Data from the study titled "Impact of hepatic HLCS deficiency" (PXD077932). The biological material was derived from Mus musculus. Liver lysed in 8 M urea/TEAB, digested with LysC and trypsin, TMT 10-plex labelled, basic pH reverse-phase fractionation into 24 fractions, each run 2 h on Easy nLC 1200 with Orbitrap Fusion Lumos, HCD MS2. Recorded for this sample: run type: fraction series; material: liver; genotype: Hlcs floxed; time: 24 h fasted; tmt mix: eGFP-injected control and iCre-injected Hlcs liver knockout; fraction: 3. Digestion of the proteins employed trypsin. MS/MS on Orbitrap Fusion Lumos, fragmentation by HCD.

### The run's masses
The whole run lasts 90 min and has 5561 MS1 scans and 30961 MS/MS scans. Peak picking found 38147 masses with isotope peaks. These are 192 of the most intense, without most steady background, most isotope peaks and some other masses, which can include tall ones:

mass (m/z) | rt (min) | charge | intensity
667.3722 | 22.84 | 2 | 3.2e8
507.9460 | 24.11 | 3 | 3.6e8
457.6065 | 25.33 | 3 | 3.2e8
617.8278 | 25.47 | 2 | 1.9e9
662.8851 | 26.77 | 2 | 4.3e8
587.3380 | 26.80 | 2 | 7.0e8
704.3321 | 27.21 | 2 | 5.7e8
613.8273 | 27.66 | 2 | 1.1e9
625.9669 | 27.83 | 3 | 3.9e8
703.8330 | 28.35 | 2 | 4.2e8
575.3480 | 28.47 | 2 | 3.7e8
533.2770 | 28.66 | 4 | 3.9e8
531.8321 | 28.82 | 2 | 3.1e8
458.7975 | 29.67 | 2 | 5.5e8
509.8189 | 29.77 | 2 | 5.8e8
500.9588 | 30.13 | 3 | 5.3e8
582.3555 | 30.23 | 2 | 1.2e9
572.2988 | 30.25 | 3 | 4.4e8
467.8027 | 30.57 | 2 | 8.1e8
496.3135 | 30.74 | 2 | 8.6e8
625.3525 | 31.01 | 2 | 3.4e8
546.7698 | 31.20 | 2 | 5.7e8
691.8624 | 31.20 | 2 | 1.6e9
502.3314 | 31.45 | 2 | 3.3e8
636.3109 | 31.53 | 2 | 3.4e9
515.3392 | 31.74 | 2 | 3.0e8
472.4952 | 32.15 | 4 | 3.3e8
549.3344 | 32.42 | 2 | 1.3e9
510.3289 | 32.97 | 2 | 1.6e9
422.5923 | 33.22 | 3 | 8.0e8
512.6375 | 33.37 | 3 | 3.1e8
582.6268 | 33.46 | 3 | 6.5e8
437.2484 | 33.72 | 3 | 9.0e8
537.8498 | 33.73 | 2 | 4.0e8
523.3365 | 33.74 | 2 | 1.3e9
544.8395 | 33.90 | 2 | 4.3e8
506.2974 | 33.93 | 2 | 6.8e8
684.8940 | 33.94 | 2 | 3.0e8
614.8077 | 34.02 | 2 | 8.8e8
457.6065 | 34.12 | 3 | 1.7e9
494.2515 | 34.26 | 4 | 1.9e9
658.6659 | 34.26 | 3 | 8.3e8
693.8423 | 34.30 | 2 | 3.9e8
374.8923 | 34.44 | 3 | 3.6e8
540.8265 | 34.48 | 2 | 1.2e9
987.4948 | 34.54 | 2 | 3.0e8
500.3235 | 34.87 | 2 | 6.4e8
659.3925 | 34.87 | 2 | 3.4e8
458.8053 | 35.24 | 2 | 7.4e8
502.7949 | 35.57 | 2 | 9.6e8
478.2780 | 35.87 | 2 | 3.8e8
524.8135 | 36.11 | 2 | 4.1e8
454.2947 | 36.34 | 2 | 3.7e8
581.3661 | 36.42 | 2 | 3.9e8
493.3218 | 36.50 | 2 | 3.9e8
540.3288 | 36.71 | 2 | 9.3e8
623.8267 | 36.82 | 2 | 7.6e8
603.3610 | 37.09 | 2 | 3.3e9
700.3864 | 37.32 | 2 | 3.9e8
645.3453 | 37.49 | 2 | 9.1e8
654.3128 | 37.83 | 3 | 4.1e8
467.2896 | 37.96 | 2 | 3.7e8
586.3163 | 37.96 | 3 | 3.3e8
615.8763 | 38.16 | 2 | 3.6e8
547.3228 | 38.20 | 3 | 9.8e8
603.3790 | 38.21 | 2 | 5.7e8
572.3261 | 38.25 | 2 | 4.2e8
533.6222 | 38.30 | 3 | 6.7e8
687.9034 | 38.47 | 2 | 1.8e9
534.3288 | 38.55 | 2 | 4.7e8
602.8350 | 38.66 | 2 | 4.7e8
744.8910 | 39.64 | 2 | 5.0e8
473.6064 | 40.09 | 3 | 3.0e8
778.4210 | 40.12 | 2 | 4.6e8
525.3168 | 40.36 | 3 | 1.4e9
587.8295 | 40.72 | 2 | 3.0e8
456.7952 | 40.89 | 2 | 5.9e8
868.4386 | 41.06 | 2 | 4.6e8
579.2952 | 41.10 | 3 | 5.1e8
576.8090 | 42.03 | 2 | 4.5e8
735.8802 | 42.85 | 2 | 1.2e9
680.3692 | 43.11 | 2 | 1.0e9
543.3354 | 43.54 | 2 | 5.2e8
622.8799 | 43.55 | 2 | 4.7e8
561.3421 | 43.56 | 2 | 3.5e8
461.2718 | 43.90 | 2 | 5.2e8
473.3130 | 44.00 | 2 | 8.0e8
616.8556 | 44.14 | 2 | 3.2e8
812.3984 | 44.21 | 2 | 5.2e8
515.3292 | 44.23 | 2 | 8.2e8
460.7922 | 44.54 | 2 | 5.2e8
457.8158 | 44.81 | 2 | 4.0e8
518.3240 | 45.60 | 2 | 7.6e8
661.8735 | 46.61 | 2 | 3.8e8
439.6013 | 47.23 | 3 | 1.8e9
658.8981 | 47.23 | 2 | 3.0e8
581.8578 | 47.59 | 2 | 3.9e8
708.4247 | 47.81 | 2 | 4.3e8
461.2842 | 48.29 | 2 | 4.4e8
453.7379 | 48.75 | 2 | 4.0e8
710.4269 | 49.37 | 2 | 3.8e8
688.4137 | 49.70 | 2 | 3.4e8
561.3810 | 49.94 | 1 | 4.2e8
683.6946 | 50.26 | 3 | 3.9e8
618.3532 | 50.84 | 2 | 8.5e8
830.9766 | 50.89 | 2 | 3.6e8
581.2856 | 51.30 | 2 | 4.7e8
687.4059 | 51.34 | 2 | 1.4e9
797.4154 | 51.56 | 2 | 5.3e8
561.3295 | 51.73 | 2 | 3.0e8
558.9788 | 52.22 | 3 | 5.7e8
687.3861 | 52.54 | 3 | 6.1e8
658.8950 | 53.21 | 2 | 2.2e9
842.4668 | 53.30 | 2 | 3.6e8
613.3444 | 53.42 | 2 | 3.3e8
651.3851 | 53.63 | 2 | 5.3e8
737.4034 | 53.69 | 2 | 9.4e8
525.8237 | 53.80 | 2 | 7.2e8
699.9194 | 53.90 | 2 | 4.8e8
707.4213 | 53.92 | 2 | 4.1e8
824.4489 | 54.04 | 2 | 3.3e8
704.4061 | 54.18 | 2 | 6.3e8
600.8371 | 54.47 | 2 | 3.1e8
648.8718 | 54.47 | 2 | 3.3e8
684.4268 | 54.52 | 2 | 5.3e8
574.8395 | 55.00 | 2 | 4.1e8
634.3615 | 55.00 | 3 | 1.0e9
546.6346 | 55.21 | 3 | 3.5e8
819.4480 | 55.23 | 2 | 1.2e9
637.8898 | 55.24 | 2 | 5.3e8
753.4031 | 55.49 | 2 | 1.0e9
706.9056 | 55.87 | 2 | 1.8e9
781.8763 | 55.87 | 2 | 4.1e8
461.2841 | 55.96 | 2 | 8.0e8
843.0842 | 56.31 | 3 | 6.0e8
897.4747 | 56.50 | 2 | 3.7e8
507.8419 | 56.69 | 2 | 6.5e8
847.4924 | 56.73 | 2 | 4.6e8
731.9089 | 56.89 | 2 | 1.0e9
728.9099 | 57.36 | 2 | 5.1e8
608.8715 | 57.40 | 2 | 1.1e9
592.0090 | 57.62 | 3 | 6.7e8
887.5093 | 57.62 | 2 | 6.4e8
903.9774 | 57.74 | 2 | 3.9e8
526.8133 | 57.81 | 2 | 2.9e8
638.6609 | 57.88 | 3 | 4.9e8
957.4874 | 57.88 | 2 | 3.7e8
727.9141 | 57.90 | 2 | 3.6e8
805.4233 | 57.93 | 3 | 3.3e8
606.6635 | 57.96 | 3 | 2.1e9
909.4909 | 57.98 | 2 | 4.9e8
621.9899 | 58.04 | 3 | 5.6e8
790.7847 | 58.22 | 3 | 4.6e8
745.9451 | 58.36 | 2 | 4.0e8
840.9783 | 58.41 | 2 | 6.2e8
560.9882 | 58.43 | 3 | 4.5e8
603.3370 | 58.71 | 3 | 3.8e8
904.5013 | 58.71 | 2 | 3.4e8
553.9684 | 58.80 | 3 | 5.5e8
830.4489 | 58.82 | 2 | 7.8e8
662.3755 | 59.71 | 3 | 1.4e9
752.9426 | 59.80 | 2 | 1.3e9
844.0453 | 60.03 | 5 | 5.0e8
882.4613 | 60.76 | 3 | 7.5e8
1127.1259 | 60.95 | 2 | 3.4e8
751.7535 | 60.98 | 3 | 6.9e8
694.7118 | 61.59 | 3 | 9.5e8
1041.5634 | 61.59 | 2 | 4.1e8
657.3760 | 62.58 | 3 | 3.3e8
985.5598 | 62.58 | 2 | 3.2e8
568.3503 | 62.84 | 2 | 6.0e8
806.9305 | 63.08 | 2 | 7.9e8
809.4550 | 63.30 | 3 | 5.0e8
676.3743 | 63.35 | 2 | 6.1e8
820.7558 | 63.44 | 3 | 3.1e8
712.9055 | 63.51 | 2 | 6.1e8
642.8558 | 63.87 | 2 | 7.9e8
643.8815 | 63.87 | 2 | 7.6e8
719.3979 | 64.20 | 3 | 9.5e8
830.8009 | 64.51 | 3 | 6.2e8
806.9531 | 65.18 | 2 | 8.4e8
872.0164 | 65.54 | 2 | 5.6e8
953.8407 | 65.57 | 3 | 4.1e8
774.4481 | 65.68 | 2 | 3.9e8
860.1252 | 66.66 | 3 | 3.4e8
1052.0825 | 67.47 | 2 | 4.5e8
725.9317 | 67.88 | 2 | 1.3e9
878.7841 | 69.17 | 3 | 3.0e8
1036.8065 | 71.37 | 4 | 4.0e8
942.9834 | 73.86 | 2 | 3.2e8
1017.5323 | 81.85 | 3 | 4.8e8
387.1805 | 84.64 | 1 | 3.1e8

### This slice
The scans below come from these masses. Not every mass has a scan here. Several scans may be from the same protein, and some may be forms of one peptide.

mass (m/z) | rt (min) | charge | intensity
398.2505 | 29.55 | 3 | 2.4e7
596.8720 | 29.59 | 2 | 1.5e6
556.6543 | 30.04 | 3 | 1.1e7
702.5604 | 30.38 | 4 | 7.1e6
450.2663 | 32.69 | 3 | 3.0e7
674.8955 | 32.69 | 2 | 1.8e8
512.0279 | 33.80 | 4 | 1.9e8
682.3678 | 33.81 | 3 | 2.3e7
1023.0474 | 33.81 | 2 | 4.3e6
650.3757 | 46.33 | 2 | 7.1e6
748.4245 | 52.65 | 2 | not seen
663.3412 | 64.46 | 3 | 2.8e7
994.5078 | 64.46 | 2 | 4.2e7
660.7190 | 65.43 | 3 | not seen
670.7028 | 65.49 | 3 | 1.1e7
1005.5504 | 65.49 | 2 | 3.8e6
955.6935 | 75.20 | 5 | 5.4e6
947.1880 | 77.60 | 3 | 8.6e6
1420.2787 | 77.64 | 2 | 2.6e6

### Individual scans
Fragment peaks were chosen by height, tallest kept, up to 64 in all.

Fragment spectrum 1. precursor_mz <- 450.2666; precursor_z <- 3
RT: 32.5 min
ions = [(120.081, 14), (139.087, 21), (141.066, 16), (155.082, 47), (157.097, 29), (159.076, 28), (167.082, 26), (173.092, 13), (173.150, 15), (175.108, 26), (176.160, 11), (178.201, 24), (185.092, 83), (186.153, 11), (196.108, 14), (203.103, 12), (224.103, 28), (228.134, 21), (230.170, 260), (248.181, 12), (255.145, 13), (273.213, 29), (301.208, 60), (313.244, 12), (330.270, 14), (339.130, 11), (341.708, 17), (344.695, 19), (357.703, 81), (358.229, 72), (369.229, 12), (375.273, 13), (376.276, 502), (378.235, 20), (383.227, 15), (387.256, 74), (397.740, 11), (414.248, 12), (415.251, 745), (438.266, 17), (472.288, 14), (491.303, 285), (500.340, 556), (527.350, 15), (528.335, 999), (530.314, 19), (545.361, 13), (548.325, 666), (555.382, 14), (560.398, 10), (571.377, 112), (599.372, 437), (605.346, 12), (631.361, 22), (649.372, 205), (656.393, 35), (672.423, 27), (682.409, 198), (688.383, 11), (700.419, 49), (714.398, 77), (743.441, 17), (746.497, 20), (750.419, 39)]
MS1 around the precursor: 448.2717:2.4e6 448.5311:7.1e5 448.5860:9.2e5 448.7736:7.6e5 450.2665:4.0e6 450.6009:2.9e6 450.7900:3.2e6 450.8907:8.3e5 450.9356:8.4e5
Assigned peaks:
internal-TG-H2O: 141.066
internal-AT-H2O: 155.082
internal-TG: 159.076
internal-AT: 173.092
internal-TT-CO: 175.108
internal-TT-H2O: 185.092
internal-TT: 203.103
internal-GGL: 228.134
tag ion: 230.170
a1: 273.213
b1: 301.208
b2: 358.229
y1: 376.276
a3: 387.256
b3: 415.251
y2: 491.303
a4: 500.340
b4: 528.335
y3-H2O: 530.314
y3: 548.325
a5: 571.377
b5: 599.372
y4-H2O: 631.361
y4: 649.372
a6: 672.423
b6-H2O: 682.409
b6: 700.419
y5: 750.419
Peptide: [TMT6plex]-AGGLATTGDK[TMT6plex]
Reliability: very strong
Runners-up: none

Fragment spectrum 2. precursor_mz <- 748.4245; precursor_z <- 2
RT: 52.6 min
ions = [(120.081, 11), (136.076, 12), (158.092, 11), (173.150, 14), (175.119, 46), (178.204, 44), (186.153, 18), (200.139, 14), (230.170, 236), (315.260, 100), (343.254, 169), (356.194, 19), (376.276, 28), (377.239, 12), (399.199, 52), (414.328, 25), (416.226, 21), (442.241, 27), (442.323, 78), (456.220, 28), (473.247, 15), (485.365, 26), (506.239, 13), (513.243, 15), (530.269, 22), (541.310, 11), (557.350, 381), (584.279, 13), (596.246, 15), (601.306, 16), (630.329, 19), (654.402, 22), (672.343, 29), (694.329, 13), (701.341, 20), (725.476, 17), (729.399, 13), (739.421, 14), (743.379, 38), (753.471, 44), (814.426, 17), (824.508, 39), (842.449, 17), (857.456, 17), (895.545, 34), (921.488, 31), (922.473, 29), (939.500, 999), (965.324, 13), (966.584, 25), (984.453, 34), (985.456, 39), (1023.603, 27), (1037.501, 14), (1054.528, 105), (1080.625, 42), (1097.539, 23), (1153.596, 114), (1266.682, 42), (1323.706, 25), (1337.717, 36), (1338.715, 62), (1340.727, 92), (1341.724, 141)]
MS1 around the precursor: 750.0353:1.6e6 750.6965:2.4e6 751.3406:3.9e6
Assigned peaks:
y1-NH3: 158.092
y1: 175.119
tag ion: 230.170
a1: 315.260
b1: 343.254
y4-NH3: 399.199
a2: 414.328
y4: 416.226
b2: 442.323
y5-NH3: 456.220
y5: 473.247
y6-NH3: 513.243
y6: 530.269
b3: 557.350
y7-NH3: 584.279
y7: 601.306
b4: 654.402
y8: 672.343
a5: 725.476
p-H2O²⁺: 739.421
y9: 743.379
b5: 753.471
b6: 824.508
y10: 842.449
b7: 895.545
y11-H2O: 921.488
y11-NH3: 922.473
y11: 939.500
b8: 966.584
b9: 1023.603
y12-NH3: 1037.501
y12: 1054.528
b10: 1080.625
y13: 1153.596
Peptide: [TMT6plex]-LVDPVAAAGGPGSR
Reliability: very strong
Runners-up: none

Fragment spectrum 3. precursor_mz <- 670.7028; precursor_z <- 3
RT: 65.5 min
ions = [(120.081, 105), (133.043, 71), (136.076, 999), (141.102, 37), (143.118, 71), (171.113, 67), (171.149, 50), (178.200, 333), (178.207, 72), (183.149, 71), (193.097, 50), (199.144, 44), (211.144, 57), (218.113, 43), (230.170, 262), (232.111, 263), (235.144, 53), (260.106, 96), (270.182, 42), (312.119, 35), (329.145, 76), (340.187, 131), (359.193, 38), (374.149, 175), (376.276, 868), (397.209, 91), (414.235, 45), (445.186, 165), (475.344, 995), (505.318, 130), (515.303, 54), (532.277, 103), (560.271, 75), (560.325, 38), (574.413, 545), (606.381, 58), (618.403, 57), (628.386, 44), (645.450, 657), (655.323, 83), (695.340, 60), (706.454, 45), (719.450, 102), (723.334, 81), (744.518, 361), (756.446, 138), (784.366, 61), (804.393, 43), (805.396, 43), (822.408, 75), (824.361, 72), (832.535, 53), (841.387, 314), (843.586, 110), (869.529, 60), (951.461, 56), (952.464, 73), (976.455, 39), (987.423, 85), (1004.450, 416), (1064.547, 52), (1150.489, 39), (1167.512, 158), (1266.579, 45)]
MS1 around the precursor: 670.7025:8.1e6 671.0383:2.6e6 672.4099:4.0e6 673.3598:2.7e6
Assigned peaks:
a1: 133.043
imm. Y: 136.076
internal-VA-CO: 143.118
internal-VA: 171.113
internal-VV-CO: 171.149
internal-PL-CO: 183.149
internal-VV: 199.144
internal-PL: 211.144
tag ion: 230.170
a2: 232.111
b2: 260.106
internal-VVA: 270.182
internal-PLE: 340.187
b3: 374.149
y1: 376.276
internal-PLEG: 397.209
b4: 445.186
y2: 475.344
internal-PLEGY: 560.271
y3: 574.413
y4: 645.450
b6: 655.323
internal-PLEGYY: 723.334
y5: 744.518
b7: 784.366
b8-NH3: 824.361
b8: 841.387
y6: 843.586
a9: 976.455
b9-NH3: 987.423
b9: 1004.450
b10-NH3: 1150.489
b10: 1167.512
b11: 1266.579
Peptide: C[Carbamidomethyl]VNAPLEGYYVVAVVK[TMT6plex]
Reliability: very strong
Runners-up: none

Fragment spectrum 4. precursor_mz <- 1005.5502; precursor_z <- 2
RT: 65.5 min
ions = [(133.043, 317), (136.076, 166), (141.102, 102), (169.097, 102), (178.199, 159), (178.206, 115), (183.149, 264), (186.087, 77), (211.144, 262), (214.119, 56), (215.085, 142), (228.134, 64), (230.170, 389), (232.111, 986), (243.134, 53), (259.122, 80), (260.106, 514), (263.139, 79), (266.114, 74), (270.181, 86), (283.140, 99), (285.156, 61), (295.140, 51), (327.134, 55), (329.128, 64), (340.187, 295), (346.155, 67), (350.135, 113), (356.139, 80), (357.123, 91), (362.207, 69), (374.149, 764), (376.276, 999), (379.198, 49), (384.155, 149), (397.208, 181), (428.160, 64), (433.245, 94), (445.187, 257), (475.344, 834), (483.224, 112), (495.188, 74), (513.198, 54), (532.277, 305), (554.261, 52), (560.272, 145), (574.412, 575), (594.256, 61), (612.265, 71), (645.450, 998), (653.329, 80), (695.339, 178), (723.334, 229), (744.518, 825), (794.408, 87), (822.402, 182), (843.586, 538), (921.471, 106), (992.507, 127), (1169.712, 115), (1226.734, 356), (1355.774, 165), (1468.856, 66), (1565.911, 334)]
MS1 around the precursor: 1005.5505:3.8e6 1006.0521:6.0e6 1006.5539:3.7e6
Same neutral mass as scan 3, in a different charge state and at about the same time. Shared peaks include scan 3's b3, b4, y1, y2, y3, y4, y5 and y6.
Assigned peaks:
a1: 133.043
imm. Y: 136.076
internal-AP-CO: 141.102
internal-AP: 169.097
internal-PL-CO: 183.149
internal-NA: 186.087
internal-PL: 211.144
internal-VN: 214.119
tag ion: 230.170
a2: 232.111
internal-LE: 243.134
b2: 260.106
internal-YV: 263.139
internal-VVA: 270.181
internal-NAP: 283.140
internal-VNA: 285.156
internal-YY: 327.134
internal-PLE: 340.187
a3: 346.155
internal-EGY: 350.135
b3-H2O: 356.139
b3-NH3: 357.123
internal-YVV: 362.207
b3: 374.149
y1: 376.276
internal-GYY: 384.155
internal-PLEG: 397.208
b4-NH3: 428.160
internal-YVVA: 433.245
b4: 445.187
y2: 475.344
internal-GYYV: 483.224
internal-EGYY: 513.198
internal-PLEGY: 560.272
y3: 574.412
y4: 645.450
internal-PLEGYY: 723.334
y5: 744.518
y6: 843.586
y8: 1169.712
y9: 1226.734
y10: 1355.774
y11: 1468.856
y12: 1565.911
Peptide: C[Carbamidomethyl]VNAPLEGYYVVAVVK[TMT6plex]
Reliability: very strong
Runners-up: none

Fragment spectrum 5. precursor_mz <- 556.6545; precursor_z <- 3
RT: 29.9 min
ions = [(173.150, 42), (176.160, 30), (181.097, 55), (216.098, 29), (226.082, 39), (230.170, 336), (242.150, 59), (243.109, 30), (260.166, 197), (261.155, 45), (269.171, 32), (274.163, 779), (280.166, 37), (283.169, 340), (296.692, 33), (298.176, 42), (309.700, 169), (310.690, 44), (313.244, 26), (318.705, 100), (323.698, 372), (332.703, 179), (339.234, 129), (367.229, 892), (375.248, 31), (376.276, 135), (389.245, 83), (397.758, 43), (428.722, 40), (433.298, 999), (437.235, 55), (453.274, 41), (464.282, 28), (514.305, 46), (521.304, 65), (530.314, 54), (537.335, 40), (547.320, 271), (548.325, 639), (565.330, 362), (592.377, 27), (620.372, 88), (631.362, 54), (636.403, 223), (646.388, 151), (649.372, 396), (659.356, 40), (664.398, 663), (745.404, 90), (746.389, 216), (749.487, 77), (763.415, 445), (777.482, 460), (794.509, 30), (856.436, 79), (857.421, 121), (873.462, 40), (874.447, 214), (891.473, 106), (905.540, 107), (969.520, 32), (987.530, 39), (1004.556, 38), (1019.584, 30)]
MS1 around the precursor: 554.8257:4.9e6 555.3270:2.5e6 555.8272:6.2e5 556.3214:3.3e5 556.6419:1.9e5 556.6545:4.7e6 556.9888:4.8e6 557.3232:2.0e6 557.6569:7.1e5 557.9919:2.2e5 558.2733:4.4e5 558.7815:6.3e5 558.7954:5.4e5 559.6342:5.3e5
Assigned peaks:
internal-NT: 216.098
tag ion: 230.170
internal-LQ: 242.150
internal-QN: 243.109
b3-H2O²⁺: 274.163
internal-PTV-H2O: 280.166
b3²⁺: 283.169
internal-PTV: 298.176
b4-H2O²⁺: 323.698
b4²⁺: 332.703
a1: 339.234
b1: 367.229
y1: 376.276
b5²⁺: 389.245
y2: 433.298
y6-H2O²⁺: 437.235
b6²⁺: 453.274
b2: 464.282
y3-H2O: 530.314
a3: 537.335
b3-H2O: 547.320
y3: 548.325
b3: 565.330
y4-H2O: 631.362
a4: 636.403
b4-H2O: 646.388
y4: 649.372
b4: 664.398
y5-H2O: 745.404
y5-NH3: 746.389
a5: 749.487
y5: 763.415
b5: 777.482
y6-H2O: 873.462
y6-NH3: 874.447
y6: 891.473
b6: 905.540
y7-NH3: 987.530
y7: 1004.556
b7: 1019.584
Peptide: [TMT6plex]-HPTVLQNTDGK[TMT6plex]
Reliability: very strong
Runners-up: none

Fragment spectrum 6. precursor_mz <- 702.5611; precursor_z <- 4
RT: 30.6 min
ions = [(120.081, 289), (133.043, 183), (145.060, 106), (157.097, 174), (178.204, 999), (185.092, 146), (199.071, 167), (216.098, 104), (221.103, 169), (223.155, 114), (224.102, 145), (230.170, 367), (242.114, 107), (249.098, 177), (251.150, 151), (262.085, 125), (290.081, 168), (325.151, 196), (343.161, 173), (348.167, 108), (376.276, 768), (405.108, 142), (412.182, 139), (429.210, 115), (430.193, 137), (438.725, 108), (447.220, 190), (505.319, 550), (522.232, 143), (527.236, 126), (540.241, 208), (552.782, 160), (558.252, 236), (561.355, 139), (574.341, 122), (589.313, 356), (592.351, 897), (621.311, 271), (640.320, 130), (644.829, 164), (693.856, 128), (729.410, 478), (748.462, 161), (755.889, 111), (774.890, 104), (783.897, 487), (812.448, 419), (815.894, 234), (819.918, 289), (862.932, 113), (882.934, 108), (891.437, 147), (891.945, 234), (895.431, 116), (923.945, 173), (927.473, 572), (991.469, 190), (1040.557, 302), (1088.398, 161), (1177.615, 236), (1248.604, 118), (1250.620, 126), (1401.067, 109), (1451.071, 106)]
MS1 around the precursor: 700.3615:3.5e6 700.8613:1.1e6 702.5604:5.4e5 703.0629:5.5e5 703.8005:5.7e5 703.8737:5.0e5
Assigned peaks:
imm. F: 120.081
imm. C(cam): 133.043
internal-SG: 145.060
a2: 157.097
b2: 185.092
internal-SQ: 216.098
internal-HL-CO: 223.155
b3-H2O: 224.102
tag ion: 230.170
b3: 242.114
internal-HL: 251.150
internal-C[Carbamidomethyl]E-CO: 262.085
internal-C[Carbamidomethyl]E: 290.081
b4-H2O: 325.151
b4: 343.161
y1: 376.276
internal-C[Carbamidomethyl]ED: 405.108
b5-H2O: 412.182
b5: 430.193
y5²⁺: 438.725
y2: 505.319
b6-H2O: 540.241
y7²⁺: 552.782
b6: 558.252
y3-H2O: 574.341
y8-CH4SO²⁺: 589.313
y3: 592.351
y8²⁺: 621.311
y4: 729.410
y12-CH4SO²⁺: 783.897
y5-CH4SO: 812.448
y12²⁺: 815.894
y6-CH4SO: 927.473
y6: 991.469
y7-CH4SO: 1040.557
b11-H2O: 1088.398
y8-CH4SO: 1177.615
Peptide: PSGTSQC[Carbamidomethyl]EDGSAGGFQHLDM[Oxidation]HSEK[TMT6plex]
Reliability: very strong
Runners-up: none

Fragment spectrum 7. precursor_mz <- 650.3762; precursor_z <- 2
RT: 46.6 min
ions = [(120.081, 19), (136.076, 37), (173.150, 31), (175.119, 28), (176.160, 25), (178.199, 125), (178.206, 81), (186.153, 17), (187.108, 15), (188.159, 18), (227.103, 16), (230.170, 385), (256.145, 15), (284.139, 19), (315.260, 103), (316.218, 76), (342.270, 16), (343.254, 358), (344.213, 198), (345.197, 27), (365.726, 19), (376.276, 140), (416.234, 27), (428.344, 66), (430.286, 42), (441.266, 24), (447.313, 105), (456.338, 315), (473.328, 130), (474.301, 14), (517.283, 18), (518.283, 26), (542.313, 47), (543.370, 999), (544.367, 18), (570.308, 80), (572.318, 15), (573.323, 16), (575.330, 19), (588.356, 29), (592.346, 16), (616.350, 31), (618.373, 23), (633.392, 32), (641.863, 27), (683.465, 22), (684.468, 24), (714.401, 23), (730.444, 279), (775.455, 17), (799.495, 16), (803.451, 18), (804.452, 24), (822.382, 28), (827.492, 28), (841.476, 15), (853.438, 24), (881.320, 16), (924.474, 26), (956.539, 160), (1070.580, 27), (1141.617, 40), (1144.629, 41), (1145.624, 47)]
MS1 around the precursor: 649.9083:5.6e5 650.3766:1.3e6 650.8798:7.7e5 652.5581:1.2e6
Assigned peaks:
tag ion: 230.170
a1: 316.218
b1: 344.213
y4²⁺: 365.726
y1: 376.276
y2-NH3: 430.286
b2: 441.266
y2: 447.313
a3: 542.313
b3: 570.308
y3: 633.392
p-NH3²⁺: 641.863
y4: 730.444
y5-H2O: 841.476
b5: 853.438
b6: 924.474
y6: 956.539
Peptide: [TMT6plex]-NPEPWAK[TMT6plex]
Reliability: very strong
Runners-up: none

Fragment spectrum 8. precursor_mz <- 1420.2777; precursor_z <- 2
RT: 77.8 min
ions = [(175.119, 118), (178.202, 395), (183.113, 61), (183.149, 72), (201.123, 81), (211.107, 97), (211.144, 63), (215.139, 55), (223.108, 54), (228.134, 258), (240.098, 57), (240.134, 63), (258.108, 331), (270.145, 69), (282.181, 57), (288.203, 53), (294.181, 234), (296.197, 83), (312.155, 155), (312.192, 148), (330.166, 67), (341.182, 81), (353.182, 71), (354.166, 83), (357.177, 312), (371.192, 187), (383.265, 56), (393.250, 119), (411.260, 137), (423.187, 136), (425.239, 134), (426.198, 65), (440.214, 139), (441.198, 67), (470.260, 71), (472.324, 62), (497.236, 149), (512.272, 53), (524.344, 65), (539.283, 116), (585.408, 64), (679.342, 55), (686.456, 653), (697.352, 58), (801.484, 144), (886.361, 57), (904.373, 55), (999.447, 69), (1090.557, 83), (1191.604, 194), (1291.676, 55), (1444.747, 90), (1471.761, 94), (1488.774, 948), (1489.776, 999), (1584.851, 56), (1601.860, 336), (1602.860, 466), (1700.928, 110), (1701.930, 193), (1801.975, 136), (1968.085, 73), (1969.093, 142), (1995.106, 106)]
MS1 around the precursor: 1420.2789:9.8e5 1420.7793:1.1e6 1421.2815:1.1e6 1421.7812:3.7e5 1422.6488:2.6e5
Assigned peaks:
y1: 175.119
internal-LS-H2O: 183.113
internal-PL-CO: 183.149
internal-LS: 201.123
b2-NH3: 211.107
internal-PL: 211.144
internal-LT: 215.139
b2: 228.134
internal-QE-H2O: 240.098
internal-QE: 258.108
internal-APL: 282.181
y2: 288.203
internal-PLT-H2O: 294.181
internal-ELS-H2O: 312.155
internal-PLT: 312.192
internal-ELS: 330.166
internal-QEL-H2O: 353.182
b3: 357.177
internal-QEL: 371.192
internal-PLTV: 411.260
b4: 470.260
y4: 472.324
internal-PLTVL: 524.344
b5-H2O: 539.283
y5: 585.408
y6: 686.456
y7: 801.484
y9: 1090.557
y10: 1191.604
y13: 1488.774
y13 13C: 1489.776
y14: 1601.860
y14 13C: 1602.860
y15: 1700.928
y15 13C: 1701.930
y16: 1801.975
Peptide: VQELSLSAPLTVLPTVTC[Carbamidomethyl]EDTIAILR
Reliability: very strong
Runners-up: none

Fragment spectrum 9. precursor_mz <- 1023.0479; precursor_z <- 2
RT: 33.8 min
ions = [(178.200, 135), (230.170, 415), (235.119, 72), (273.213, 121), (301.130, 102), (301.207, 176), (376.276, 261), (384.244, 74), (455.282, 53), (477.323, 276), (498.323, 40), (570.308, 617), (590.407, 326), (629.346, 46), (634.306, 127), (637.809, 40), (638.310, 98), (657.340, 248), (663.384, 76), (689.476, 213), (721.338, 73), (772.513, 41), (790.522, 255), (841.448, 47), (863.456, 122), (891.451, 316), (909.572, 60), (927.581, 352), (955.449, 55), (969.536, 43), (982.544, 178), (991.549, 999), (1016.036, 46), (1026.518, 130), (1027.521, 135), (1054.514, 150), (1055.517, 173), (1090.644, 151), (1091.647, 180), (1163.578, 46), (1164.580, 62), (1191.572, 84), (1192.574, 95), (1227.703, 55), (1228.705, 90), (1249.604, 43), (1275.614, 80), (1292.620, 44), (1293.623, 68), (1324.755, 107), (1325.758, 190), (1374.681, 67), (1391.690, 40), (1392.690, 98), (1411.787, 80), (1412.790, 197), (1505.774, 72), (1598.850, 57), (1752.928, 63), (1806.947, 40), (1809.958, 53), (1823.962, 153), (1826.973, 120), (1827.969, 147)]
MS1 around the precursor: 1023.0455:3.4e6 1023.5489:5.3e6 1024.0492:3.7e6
Assigned peaks:
tag ion: 230.170
a1: 273.213
b1: 301.207
y1: 376.276
b2-CH4SO: 384.244
b3-CH4SO: 455.282
y2: 477.323
b4-CH4SO: 570.308
y3: 590.407
b4: 634.306
b5-CH4SO: 657.340
y4: 689.476
b5: 721.338
y5-H2O: 772.513
y5: 790.522
b7-CH4SO: 891.451
y6-H2O: 909.572
y6: 927.581
b7: 955.449
b8-CH4SO: 1054.514
b8-CH4SO 13C: 1055.517
y7: 1090.644
y7 13C: 1091.647
b9-CH4SO: 1191.572
b9-CH4SO 13C: 1192.574
y8: 1227.703
b10-CH4SO: 1292.620
b10-CH4SO 13C: 1293.623
y9: 1324.755
b11-CH4SO: 1391.690
y10: 1411.787
Peptide: [TMT6plex]-AM[Oxidation]ADSPHYHTVLTK[TMT6plex]
Reliability: very strong
Runners-up: none

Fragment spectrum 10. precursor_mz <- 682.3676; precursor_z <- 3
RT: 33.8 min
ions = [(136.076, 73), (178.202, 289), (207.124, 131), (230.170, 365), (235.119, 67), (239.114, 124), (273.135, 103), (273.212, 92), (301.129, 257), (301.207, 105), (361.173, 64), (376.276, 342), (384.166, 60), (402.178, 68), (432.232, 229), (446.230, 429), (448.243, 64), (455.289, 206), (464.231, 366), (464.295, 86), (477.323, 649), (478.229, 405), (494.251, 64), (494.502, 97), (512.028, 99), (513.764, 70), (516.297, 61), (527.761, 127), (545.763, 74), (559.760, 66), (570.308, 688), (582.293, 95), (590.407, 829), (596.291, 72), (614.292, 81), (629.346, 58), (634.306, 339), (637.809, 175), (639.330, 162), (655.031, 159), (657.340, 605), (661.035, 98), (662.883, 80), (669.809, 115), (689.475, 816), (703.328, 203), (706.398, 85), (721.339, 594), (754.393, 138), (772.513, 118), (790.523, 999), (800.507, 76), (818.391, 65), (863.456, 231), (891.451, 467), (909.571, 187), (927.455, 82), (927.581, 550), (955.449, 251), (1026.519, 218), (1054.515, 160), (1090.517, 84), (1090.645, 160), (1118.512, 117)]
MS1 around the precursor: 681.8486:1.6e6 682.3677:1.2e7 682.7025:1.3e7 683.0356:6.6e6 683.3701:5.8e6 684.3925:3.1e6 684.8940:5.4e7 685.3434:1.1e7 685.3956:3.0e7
Same neutral mass as scan 9, at another charge and at about the same time. Recurring here: that scan's b7, y1, y2, y3, y4, y5, y6 and y7.
Assigned peaks:
imm. Y: 136.076
internal-PH-CO: 207.124
tag ion: 230.170
internal-PH: 235.119
internal-HT: 239.114
internal-HY-CO: 273.135
a1: 273.212
internal-HY: 301.129
b1: 301.207
y1: 376.276
internal-YHT-H2O: 384.166
internal-YHT: 402.178
b2: 448.243
y6-H2O²⁺: 455.289
y6²⁺: 464.295
y2: 477.323
b7²⁺: 478.229
b8²⁺: 559.760
b4-CH4SO: 570.308
y3: 590.407
b4: 634.306
b5-CH4SO: 657.340
p-CH4SO³⁺: 661.035
y9²⁺: 662.883
b10-H2O²⁺: 669.809
y4: 689.475
b5-H2O: 703.328
y10²⁺: 706.398
b5: 721.339
b6-CH4SO: 754.393
y5-H2O: 772.513
y5: 790.523
b6: 818.391
b7-CH4SO: 891.451
y6-H2O: 909.571
a7: 927.455
y6: 927.581
b7: 955.449
b8-CH4SO: 1054.515
a8: 1090.517
y7: 1090.645
b8: 1118.512
Peptide: [TMT6plex]-AM[Oxidation]ADSPHYHTVLTK[TMT6plex]
Reliability: very strong
Runners-up: none

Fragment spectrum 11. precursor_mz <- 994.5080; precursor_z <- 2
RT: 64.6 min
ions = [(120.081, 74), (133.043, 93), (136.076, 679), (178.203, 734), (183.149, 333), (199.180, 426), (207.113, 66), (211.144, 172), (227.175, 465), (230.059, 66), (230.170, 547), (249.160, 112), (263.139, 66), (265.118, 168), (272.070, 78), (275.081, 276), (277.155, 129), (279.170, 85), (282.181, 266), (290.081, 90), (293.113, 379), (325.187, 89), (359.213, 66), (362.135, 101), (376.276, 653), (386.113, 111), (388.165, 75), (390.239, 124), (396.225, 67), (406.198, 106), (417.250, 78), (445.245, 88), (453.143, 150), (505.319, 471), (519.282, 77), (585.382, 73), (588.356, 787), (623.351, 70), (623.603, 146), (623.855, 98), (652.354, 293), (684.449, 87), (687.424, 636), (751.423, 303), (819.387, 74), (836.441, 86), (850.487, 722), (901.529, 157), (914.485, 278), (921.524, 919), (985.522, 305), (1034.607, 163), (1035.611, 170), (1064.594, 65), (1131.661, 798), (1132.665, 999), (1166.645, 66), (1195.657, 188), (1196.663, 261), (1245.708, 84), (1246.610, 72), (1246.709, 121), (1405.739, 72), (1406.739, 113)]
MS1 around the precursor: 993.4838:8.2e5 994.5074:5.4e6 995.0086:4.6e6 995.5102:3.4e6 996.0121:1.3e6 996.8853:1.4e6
Assigned peaks:
imm. C(cam): 133.043
imm. Y: 136.076
a2: 199.180
b2: 227.175
tag ion: 230.170
internal-PIA: 282.181
internal-NPI: 325.187
y1: 376.276
b3: 390.239
internal-NPIA: 396.225
internal-LYE: 406.198
internal-PIAY: 445.245
internal-YEC[Carbamidomethyl]: 453.143
y2: 505.319
b4: 519.282
y3-CH4SO: 588.356
y3: 652.354
y4-CH4SO: 687.424
y4: 751.423
y5-CH4SO: 850.487
y5: 914.485
y6-CH4SO: 921.524
y6: 985.522
y7-CH4SO: 1034.607
y7-CH4SO 13C: 1035.611
y8-CH4SO: 1131.661
y8-CH4SO 13C: 1132.665
y8: 1195.657
y8 13C: 1196.663
y9-CH4SO: 1245.708
y9-CH4SO 13C: 1246.709
y10-CH4SO: 1405.739
y10-CH4SO 13C: 1406.739
Peptide: LLYEC[Carbamidomethyl]NPIAYVM[Oxidation]EK[TMT6plex]
Reliability: very strong
Runners-up: none

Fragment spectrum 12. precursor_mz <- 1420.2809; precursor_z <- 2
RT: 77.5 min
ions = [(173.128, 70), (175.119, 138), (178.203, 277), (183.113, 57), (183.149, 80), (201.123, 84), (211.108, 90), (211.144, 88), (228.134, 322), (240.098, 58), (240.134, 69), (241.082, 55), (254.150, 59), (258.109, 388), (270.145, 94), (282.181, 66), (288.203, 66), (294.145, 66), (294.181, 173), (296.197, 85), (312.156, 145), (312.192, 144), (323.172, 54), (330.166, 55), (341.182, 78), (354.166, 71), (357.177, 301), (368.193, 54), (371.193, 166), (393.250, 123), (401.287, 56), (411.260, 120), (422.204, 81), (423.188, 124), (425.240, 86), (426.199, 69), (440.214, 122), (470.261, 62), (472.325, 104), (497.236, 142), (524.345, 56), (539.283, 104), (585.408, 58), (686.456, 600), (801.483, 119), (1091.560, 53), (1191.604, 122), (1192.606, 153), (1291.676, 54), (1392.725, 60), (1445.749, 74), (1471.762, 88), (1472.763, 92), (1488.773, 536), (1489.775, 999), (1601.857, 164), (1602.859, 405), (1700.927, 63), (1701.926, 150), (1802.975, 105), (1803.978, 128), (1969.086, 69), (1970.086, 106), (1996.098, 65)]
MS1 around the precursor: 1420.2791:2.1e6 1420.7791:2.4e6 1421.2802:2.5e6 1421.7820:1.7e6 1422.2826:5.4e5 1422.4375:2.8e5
The same precursor as scan 8 and at about the same time. Shared peaks include scan 8's y4, y5, y6, y7, y10, y13, y14 and y15.
Assigned peaks:
y1: 175.119
b2-NH3: 211.108
b2: 228.134
internal-APL: 282.181
y2: 288.203
internal-PLT-H2O: 294.181
internal-ELS-H2O: 312.156
internal-PLT: 312.192
internal-ELS: 330.166
b3: 357.177
internal-QEL: 371.193
y3: 401.287
internal-PLTV: 411.260
b4: 470.261
y4: 472.325
internal-PLTVL: 524.345
b5-H2O: 539.283
y5: 585.408
y6: 686.456
y7: 801.483
y10: 1191.604
y10 13C: 1192.606
y13: 1488.773
y14: 1601.857
y15: 1700.927
Peptide: VQELSLSAPLTVLPTVTC[Carbamidomethyl]EDTIAILR
Reliability: very strong
Runners-up: none

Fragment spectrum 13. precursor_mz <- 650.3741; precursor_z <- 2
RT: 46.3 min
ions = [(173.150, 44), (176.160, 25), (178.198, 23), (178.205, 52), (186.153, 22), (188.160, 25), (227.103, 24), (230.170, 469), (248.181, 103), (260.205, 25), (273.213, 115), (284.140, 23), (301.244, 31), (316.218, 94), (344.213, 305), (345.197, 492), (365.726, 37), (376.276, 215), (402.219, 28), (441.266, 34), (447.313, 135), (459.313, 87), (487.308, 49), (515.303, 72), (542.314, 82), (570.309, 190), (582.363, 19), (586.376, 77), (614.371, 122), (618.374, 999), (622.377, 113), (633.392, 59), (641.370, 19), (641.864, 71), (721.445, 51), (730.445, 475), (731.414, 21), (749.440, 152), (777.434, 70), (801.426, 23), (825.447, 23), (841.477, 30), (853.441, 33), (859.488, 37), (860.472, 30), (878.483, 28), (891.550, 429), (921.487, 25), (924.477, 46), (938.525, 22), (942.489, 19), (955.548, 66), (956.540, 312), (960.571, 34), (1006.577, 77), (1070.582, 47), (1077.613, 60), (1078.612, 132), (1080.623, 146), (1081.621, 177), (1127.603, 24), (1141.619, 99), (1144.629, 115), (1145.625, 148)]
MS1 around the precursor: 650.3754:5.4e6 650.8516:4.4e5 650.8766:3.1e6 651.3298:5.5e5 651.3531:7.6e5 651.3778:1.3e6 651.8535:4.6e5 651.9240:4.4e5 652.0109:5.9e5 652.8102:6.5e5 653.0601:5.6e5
Same precursor as scan 7 and at about the same time. Shared peaks include scan 7's b5, b6, y1, y2, y3, y4, y4²⁺ and y6.
Assigned peaks:
tag ion: 230.170
a1: 316.218
b1: 344.213
y4²⁺: 365.726
y1: 376.276
b2: 441.266
y2: 447.313
a3: 542.314
b3: 570.309
y3: 633.392
p-H2O²⁺: 641.370
p-NH3²⁺: 641.864
y4: 730.445
a5: 825.447
y5-H2O: 841.477
b5: 853.441
y5: 859.488
b6: 924.477
y6-H2O: 938.525
y6: 956.540
Peptide: [TMT6plex]-NPEPWAK[TMT6plex]
Reliability: very strong
Runners-up: none

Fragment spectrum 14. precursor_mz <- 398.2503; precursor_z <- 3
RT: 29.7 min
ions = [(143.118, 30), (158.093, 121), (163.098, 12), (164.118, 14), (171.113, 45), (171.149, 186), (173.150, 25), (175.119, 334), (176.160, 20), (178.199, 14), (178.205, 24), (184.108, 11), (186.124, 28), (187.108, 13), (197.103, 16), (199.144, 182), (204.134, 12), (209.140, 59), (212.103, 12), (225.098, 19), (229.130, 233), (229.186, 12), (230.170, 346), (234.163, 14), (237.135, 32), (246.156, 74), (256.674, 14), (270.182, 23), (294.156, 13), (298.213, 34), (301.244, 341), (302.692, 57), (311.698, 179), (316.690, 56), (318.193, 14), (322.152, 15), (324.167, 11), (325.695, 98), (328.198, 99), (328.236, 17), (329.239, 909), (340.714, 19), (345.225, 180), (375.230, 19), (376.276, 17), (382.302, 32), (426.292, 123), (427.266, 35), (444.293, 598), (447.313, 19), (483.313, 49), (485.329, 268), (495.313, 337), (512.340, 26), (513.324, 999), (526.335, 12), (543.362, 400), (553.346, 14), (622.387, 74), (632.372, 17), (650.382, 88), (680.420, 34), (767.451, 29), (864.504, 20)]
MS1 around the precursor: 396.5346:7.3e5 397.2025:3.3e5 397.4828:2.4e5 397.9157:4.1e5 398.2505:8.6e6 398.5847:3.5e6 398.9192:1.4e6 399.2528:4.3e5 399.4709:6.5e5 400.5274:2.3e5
Assigned peaks:
internal-VA-CO: 143.118
y1-NH3: 158.093
internal-VA: 171.113
internal-VV-CO: 171.149
y1: 175.119
internal-SH-CO: 197.103
internal-VV: 199.144
internal-HV-CO: 209.140
internal-SH: 225.098
y2-NH3: 229.130
tag ion: 230.170
internal-HV: 237.135
y2: 246.156
internal-VVA: 270.182
internal-VVV: 298.213
a1: 301.244
b4-H2O²⁺: 316.690
internal-PSH: 322.152
internal-SHV: 324.167
b4²⁺: 325.695
y3-NH3: 328.198
b1: 329.239
y6²⁺: 340.714
y3: 345.225
b5²⁺: 375.230
b2: 426.292
y4-NH3: 427.266
y4: 444.293
a3: 485.329
b3-H2O: 495.313
b3: 513.324
y5-NH3: 526.335
y5: 543.362
a4: 622.387
b4-H2O: 632.372
b4: 650.382
y6: 680.420
y7: 767.451
y8: 864.504
Peptide: [TMT6plex]-VPSHVVVAR
Reliability: very strong
Runners-up: none

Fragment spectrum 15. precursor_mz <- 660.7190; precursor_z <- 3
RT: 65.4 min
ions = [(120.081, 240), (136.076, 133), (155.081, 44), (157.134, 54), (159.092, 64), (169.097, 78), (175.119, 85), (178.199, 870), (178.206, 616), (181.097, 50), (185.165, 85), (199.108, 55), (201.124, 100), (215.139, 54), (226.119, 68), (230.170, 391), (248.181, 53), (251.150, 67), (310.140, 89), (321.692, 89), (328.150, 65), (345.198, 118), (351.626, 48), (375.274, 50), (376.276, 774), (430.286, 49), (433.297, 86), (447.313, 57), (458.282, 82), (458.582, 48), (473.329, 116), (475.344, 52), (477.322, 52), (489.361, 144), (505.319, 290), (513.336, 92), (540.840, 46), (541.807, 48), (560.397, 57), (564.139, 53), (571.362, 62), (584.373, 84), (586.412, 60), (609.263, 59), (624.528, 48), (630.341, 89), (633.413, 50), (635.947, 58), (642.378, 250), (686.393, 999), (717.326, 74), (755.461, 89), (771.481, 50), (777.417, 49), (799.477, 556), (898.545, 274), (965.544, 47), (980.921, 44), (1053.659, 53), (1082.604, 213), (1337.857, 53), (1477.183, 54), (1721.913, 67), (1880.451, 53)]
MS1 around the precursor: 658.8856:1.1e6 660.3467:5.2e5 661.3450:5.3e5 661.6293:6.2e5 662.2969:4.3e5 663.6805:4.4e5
Assigned peaks:
internal-PT-H2O: 181.097
internal-PT: 199.108
tag ion: 230.170
internal-IH: 251.150
internal-PTE-H2O: 310.140
y3²⁺: 321.692
internal-PTE: 328.150
b1: 345.198
y1: 376.276
a2: 430.286
b2: 458.282
y2: 505.319
y7²⁺: 541.807
b3: 571.362
y3: 642.378
b4: 686.393
y4: 755.461
a5: 771.481
b5: 799.477
b6: 898.545
y7: 1082.604
Peptide: [TMT6plex]-DILDIVPTEIHQ[Deamidated]K[TMT6plex]
Reliability: very strong
Runners-up: none

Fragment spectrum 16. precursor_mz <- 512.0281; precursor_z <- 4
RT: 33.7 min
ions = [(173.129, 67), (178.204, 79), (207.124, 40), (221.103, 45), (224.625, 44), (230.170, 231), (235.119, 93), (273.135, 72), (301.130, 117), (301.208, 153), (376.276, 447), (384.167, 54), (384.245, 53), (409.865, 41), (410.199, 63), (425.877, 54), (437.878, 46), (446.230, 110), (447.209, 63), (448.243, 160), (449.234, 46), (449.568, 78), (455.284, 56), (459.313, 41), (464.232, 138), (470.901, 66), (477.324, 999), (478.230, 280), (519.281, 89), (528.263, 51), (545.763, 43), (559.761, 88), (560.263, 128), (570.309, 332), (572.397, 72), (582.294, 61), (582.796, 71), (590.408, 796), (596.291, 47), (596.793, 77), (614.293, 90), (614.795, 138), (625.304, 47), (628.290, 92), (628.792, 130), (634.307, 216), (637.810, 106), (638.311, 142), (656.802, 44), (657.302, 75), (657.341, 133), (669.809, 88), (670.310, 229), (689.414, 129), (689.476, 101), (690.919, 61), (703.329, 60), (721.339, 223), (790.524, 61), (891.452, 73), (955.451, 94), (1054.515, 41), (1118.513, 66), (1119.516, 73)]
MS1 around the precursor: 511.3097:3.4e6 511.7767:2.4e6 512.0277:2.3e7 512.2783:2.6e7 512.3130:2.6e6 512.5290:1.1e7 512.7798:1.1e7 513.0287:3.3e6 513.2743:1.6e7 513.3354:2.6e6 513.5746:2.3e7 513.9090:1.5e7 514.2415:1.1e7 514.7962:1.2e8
Same neutral mass as scan 9, in a different charge state and at about the same time. Recurring here: that scan's b4, b5, b7, y1, y2, y3, y4 and y5.
Assigned peaks:
internal-PH-CO: 207.124
tag ion: 230.170
internal-PH: 235.119
internal-HY-CO: 273.135
internal-HY: 301.130
b1: 301.208
y1: 376.276
b2-CH4SO: 384.245
b2: 448.243
b3-CH4SO: 455.284
y2-H2O: 459.313
y2: 477.324
b7²⁺: 478.230
b3: 519.281
b8²⁺: 559.761
b4-CH4SO: 570.309
y3-H2O: 572.397
y3: 590.408
b9²⁺: 628.290
b9²⁺ 13C: 628.792
b4: 634.307
b5-CH4SO: 657.341
b10-H2O²⁺: 669.809
y4: 689.476
b5-H2O: 703.329
b5: 721.339
y5: 790.524
b7-CH4SO: 891.452
b7: 955.451
b8-CH4SO: 1054.515
b8: 1118.513
b8 13C: 1119.516
Peptide: [TMT6plex]-AM[Oxidation]ADSPHYHTVLTK[TMT6plex]
Reliability: very strong
Runners-up: none

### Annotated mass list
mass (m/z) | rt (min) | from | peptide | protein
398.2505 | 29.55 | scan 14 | [TMT6plex]-VPSHVVVAR | Inhca
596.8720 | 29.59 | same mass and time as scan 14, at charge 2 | [TMT6plex]-VPSHVVVAR | Inhca
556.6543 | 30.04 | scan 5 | [TMT6plex]-HPTVLQNTDGK[TMT6plex] | Inhca
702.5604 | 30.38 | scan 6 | PSGTSQC[Carbamidomethyl]EDGSAGGFQHLDM[Oxidation]HSEK[TMT6plex] | Cbs
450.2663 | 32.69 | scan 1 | [TMT6plex]-AGGLATTGDK[TMT6plex] | Fbp1
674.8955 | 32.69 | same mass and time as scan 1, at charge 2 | [TMT6plex]-AGGLATTGDK[TMT6plex] | Fbp1
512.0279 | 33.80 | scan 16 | [TMT6plex]-AM[Oxidation]ADSPHYHTVLTK[TMT6plex] | Cbs
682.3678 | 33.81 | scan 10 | [TMT6plex]-AM[Oxidation]ADSPHYHTVLTK[TMT6plex] | Cbs
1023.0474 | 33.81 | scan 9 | [TMT6plex]-AM[Oxidation]ADSPHYHTVLTK[TMT6plex] | Cbs
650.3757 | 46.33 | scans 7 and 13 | [TMT6plex]-NPEPWAK[TMT6plex] | Inhca
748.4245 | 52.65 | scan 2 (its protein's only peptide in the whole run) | [TMT6plex]-LVDPVAAAGGPGSR | Cd2bp2 (rests on one peptide)
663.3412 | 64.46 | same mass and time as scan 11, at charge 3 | LLYEC[Carbamidomethyl]NPIAYVM[Oxidation]EK[TMT6plex] | Fbp1
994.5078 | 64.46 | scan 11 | LLYEC[Carbamidomethyl]NPIAYVM[Oxidation]EK[TMT6plex] | Fbp1
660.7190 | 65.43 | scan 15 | [TMT6plex]-DILDIVPTEIHQ[Deamidated]K[TMT6plex] | Fbp1
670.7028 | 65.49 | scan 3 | C[Carbamidomethyl]VNAPLEGYYVVAVVK[TMT6plex] | Inhca
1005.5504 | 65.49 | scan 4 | C[Carbamidomethyl]VNAPLEGYYVVAVVK[TMT6plex] | Inhca
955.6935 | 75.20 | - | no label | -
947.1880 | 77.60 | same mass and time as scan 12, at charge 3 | VQELSLSAPLTVLPTVTC[Carbamidomethyl]EDTIAILR | Cbs
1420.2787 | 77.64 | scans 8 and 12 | VQELSLSAPLTVLPTVTC[Carbamidomethyl]EDTIAILR | Cbs

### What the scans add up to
- Scans 1, 11 and 15: 3 peptides of Fructose-1,6-bisphosphatase 1 (Fbp1, Q9QXD6). These scans cover residues 278-314 of its 338 residues.
- Scans 3, 4, 5, 7, 13 and 14: 4 peptides of Inhibitor of carbonic anhydrase (Inhca, Q9DBD0). These scans cover residues 265-273, 438-453 and 557-574 of its 700 residues.
- Scans 6, 8, 9, 10, 12 and 16: 3 peptides of Cystathionine beta-synthase (Cbs, Q91WT9). These scans cover residues 2-25, 56-69 and 410-435 of its 561 residues.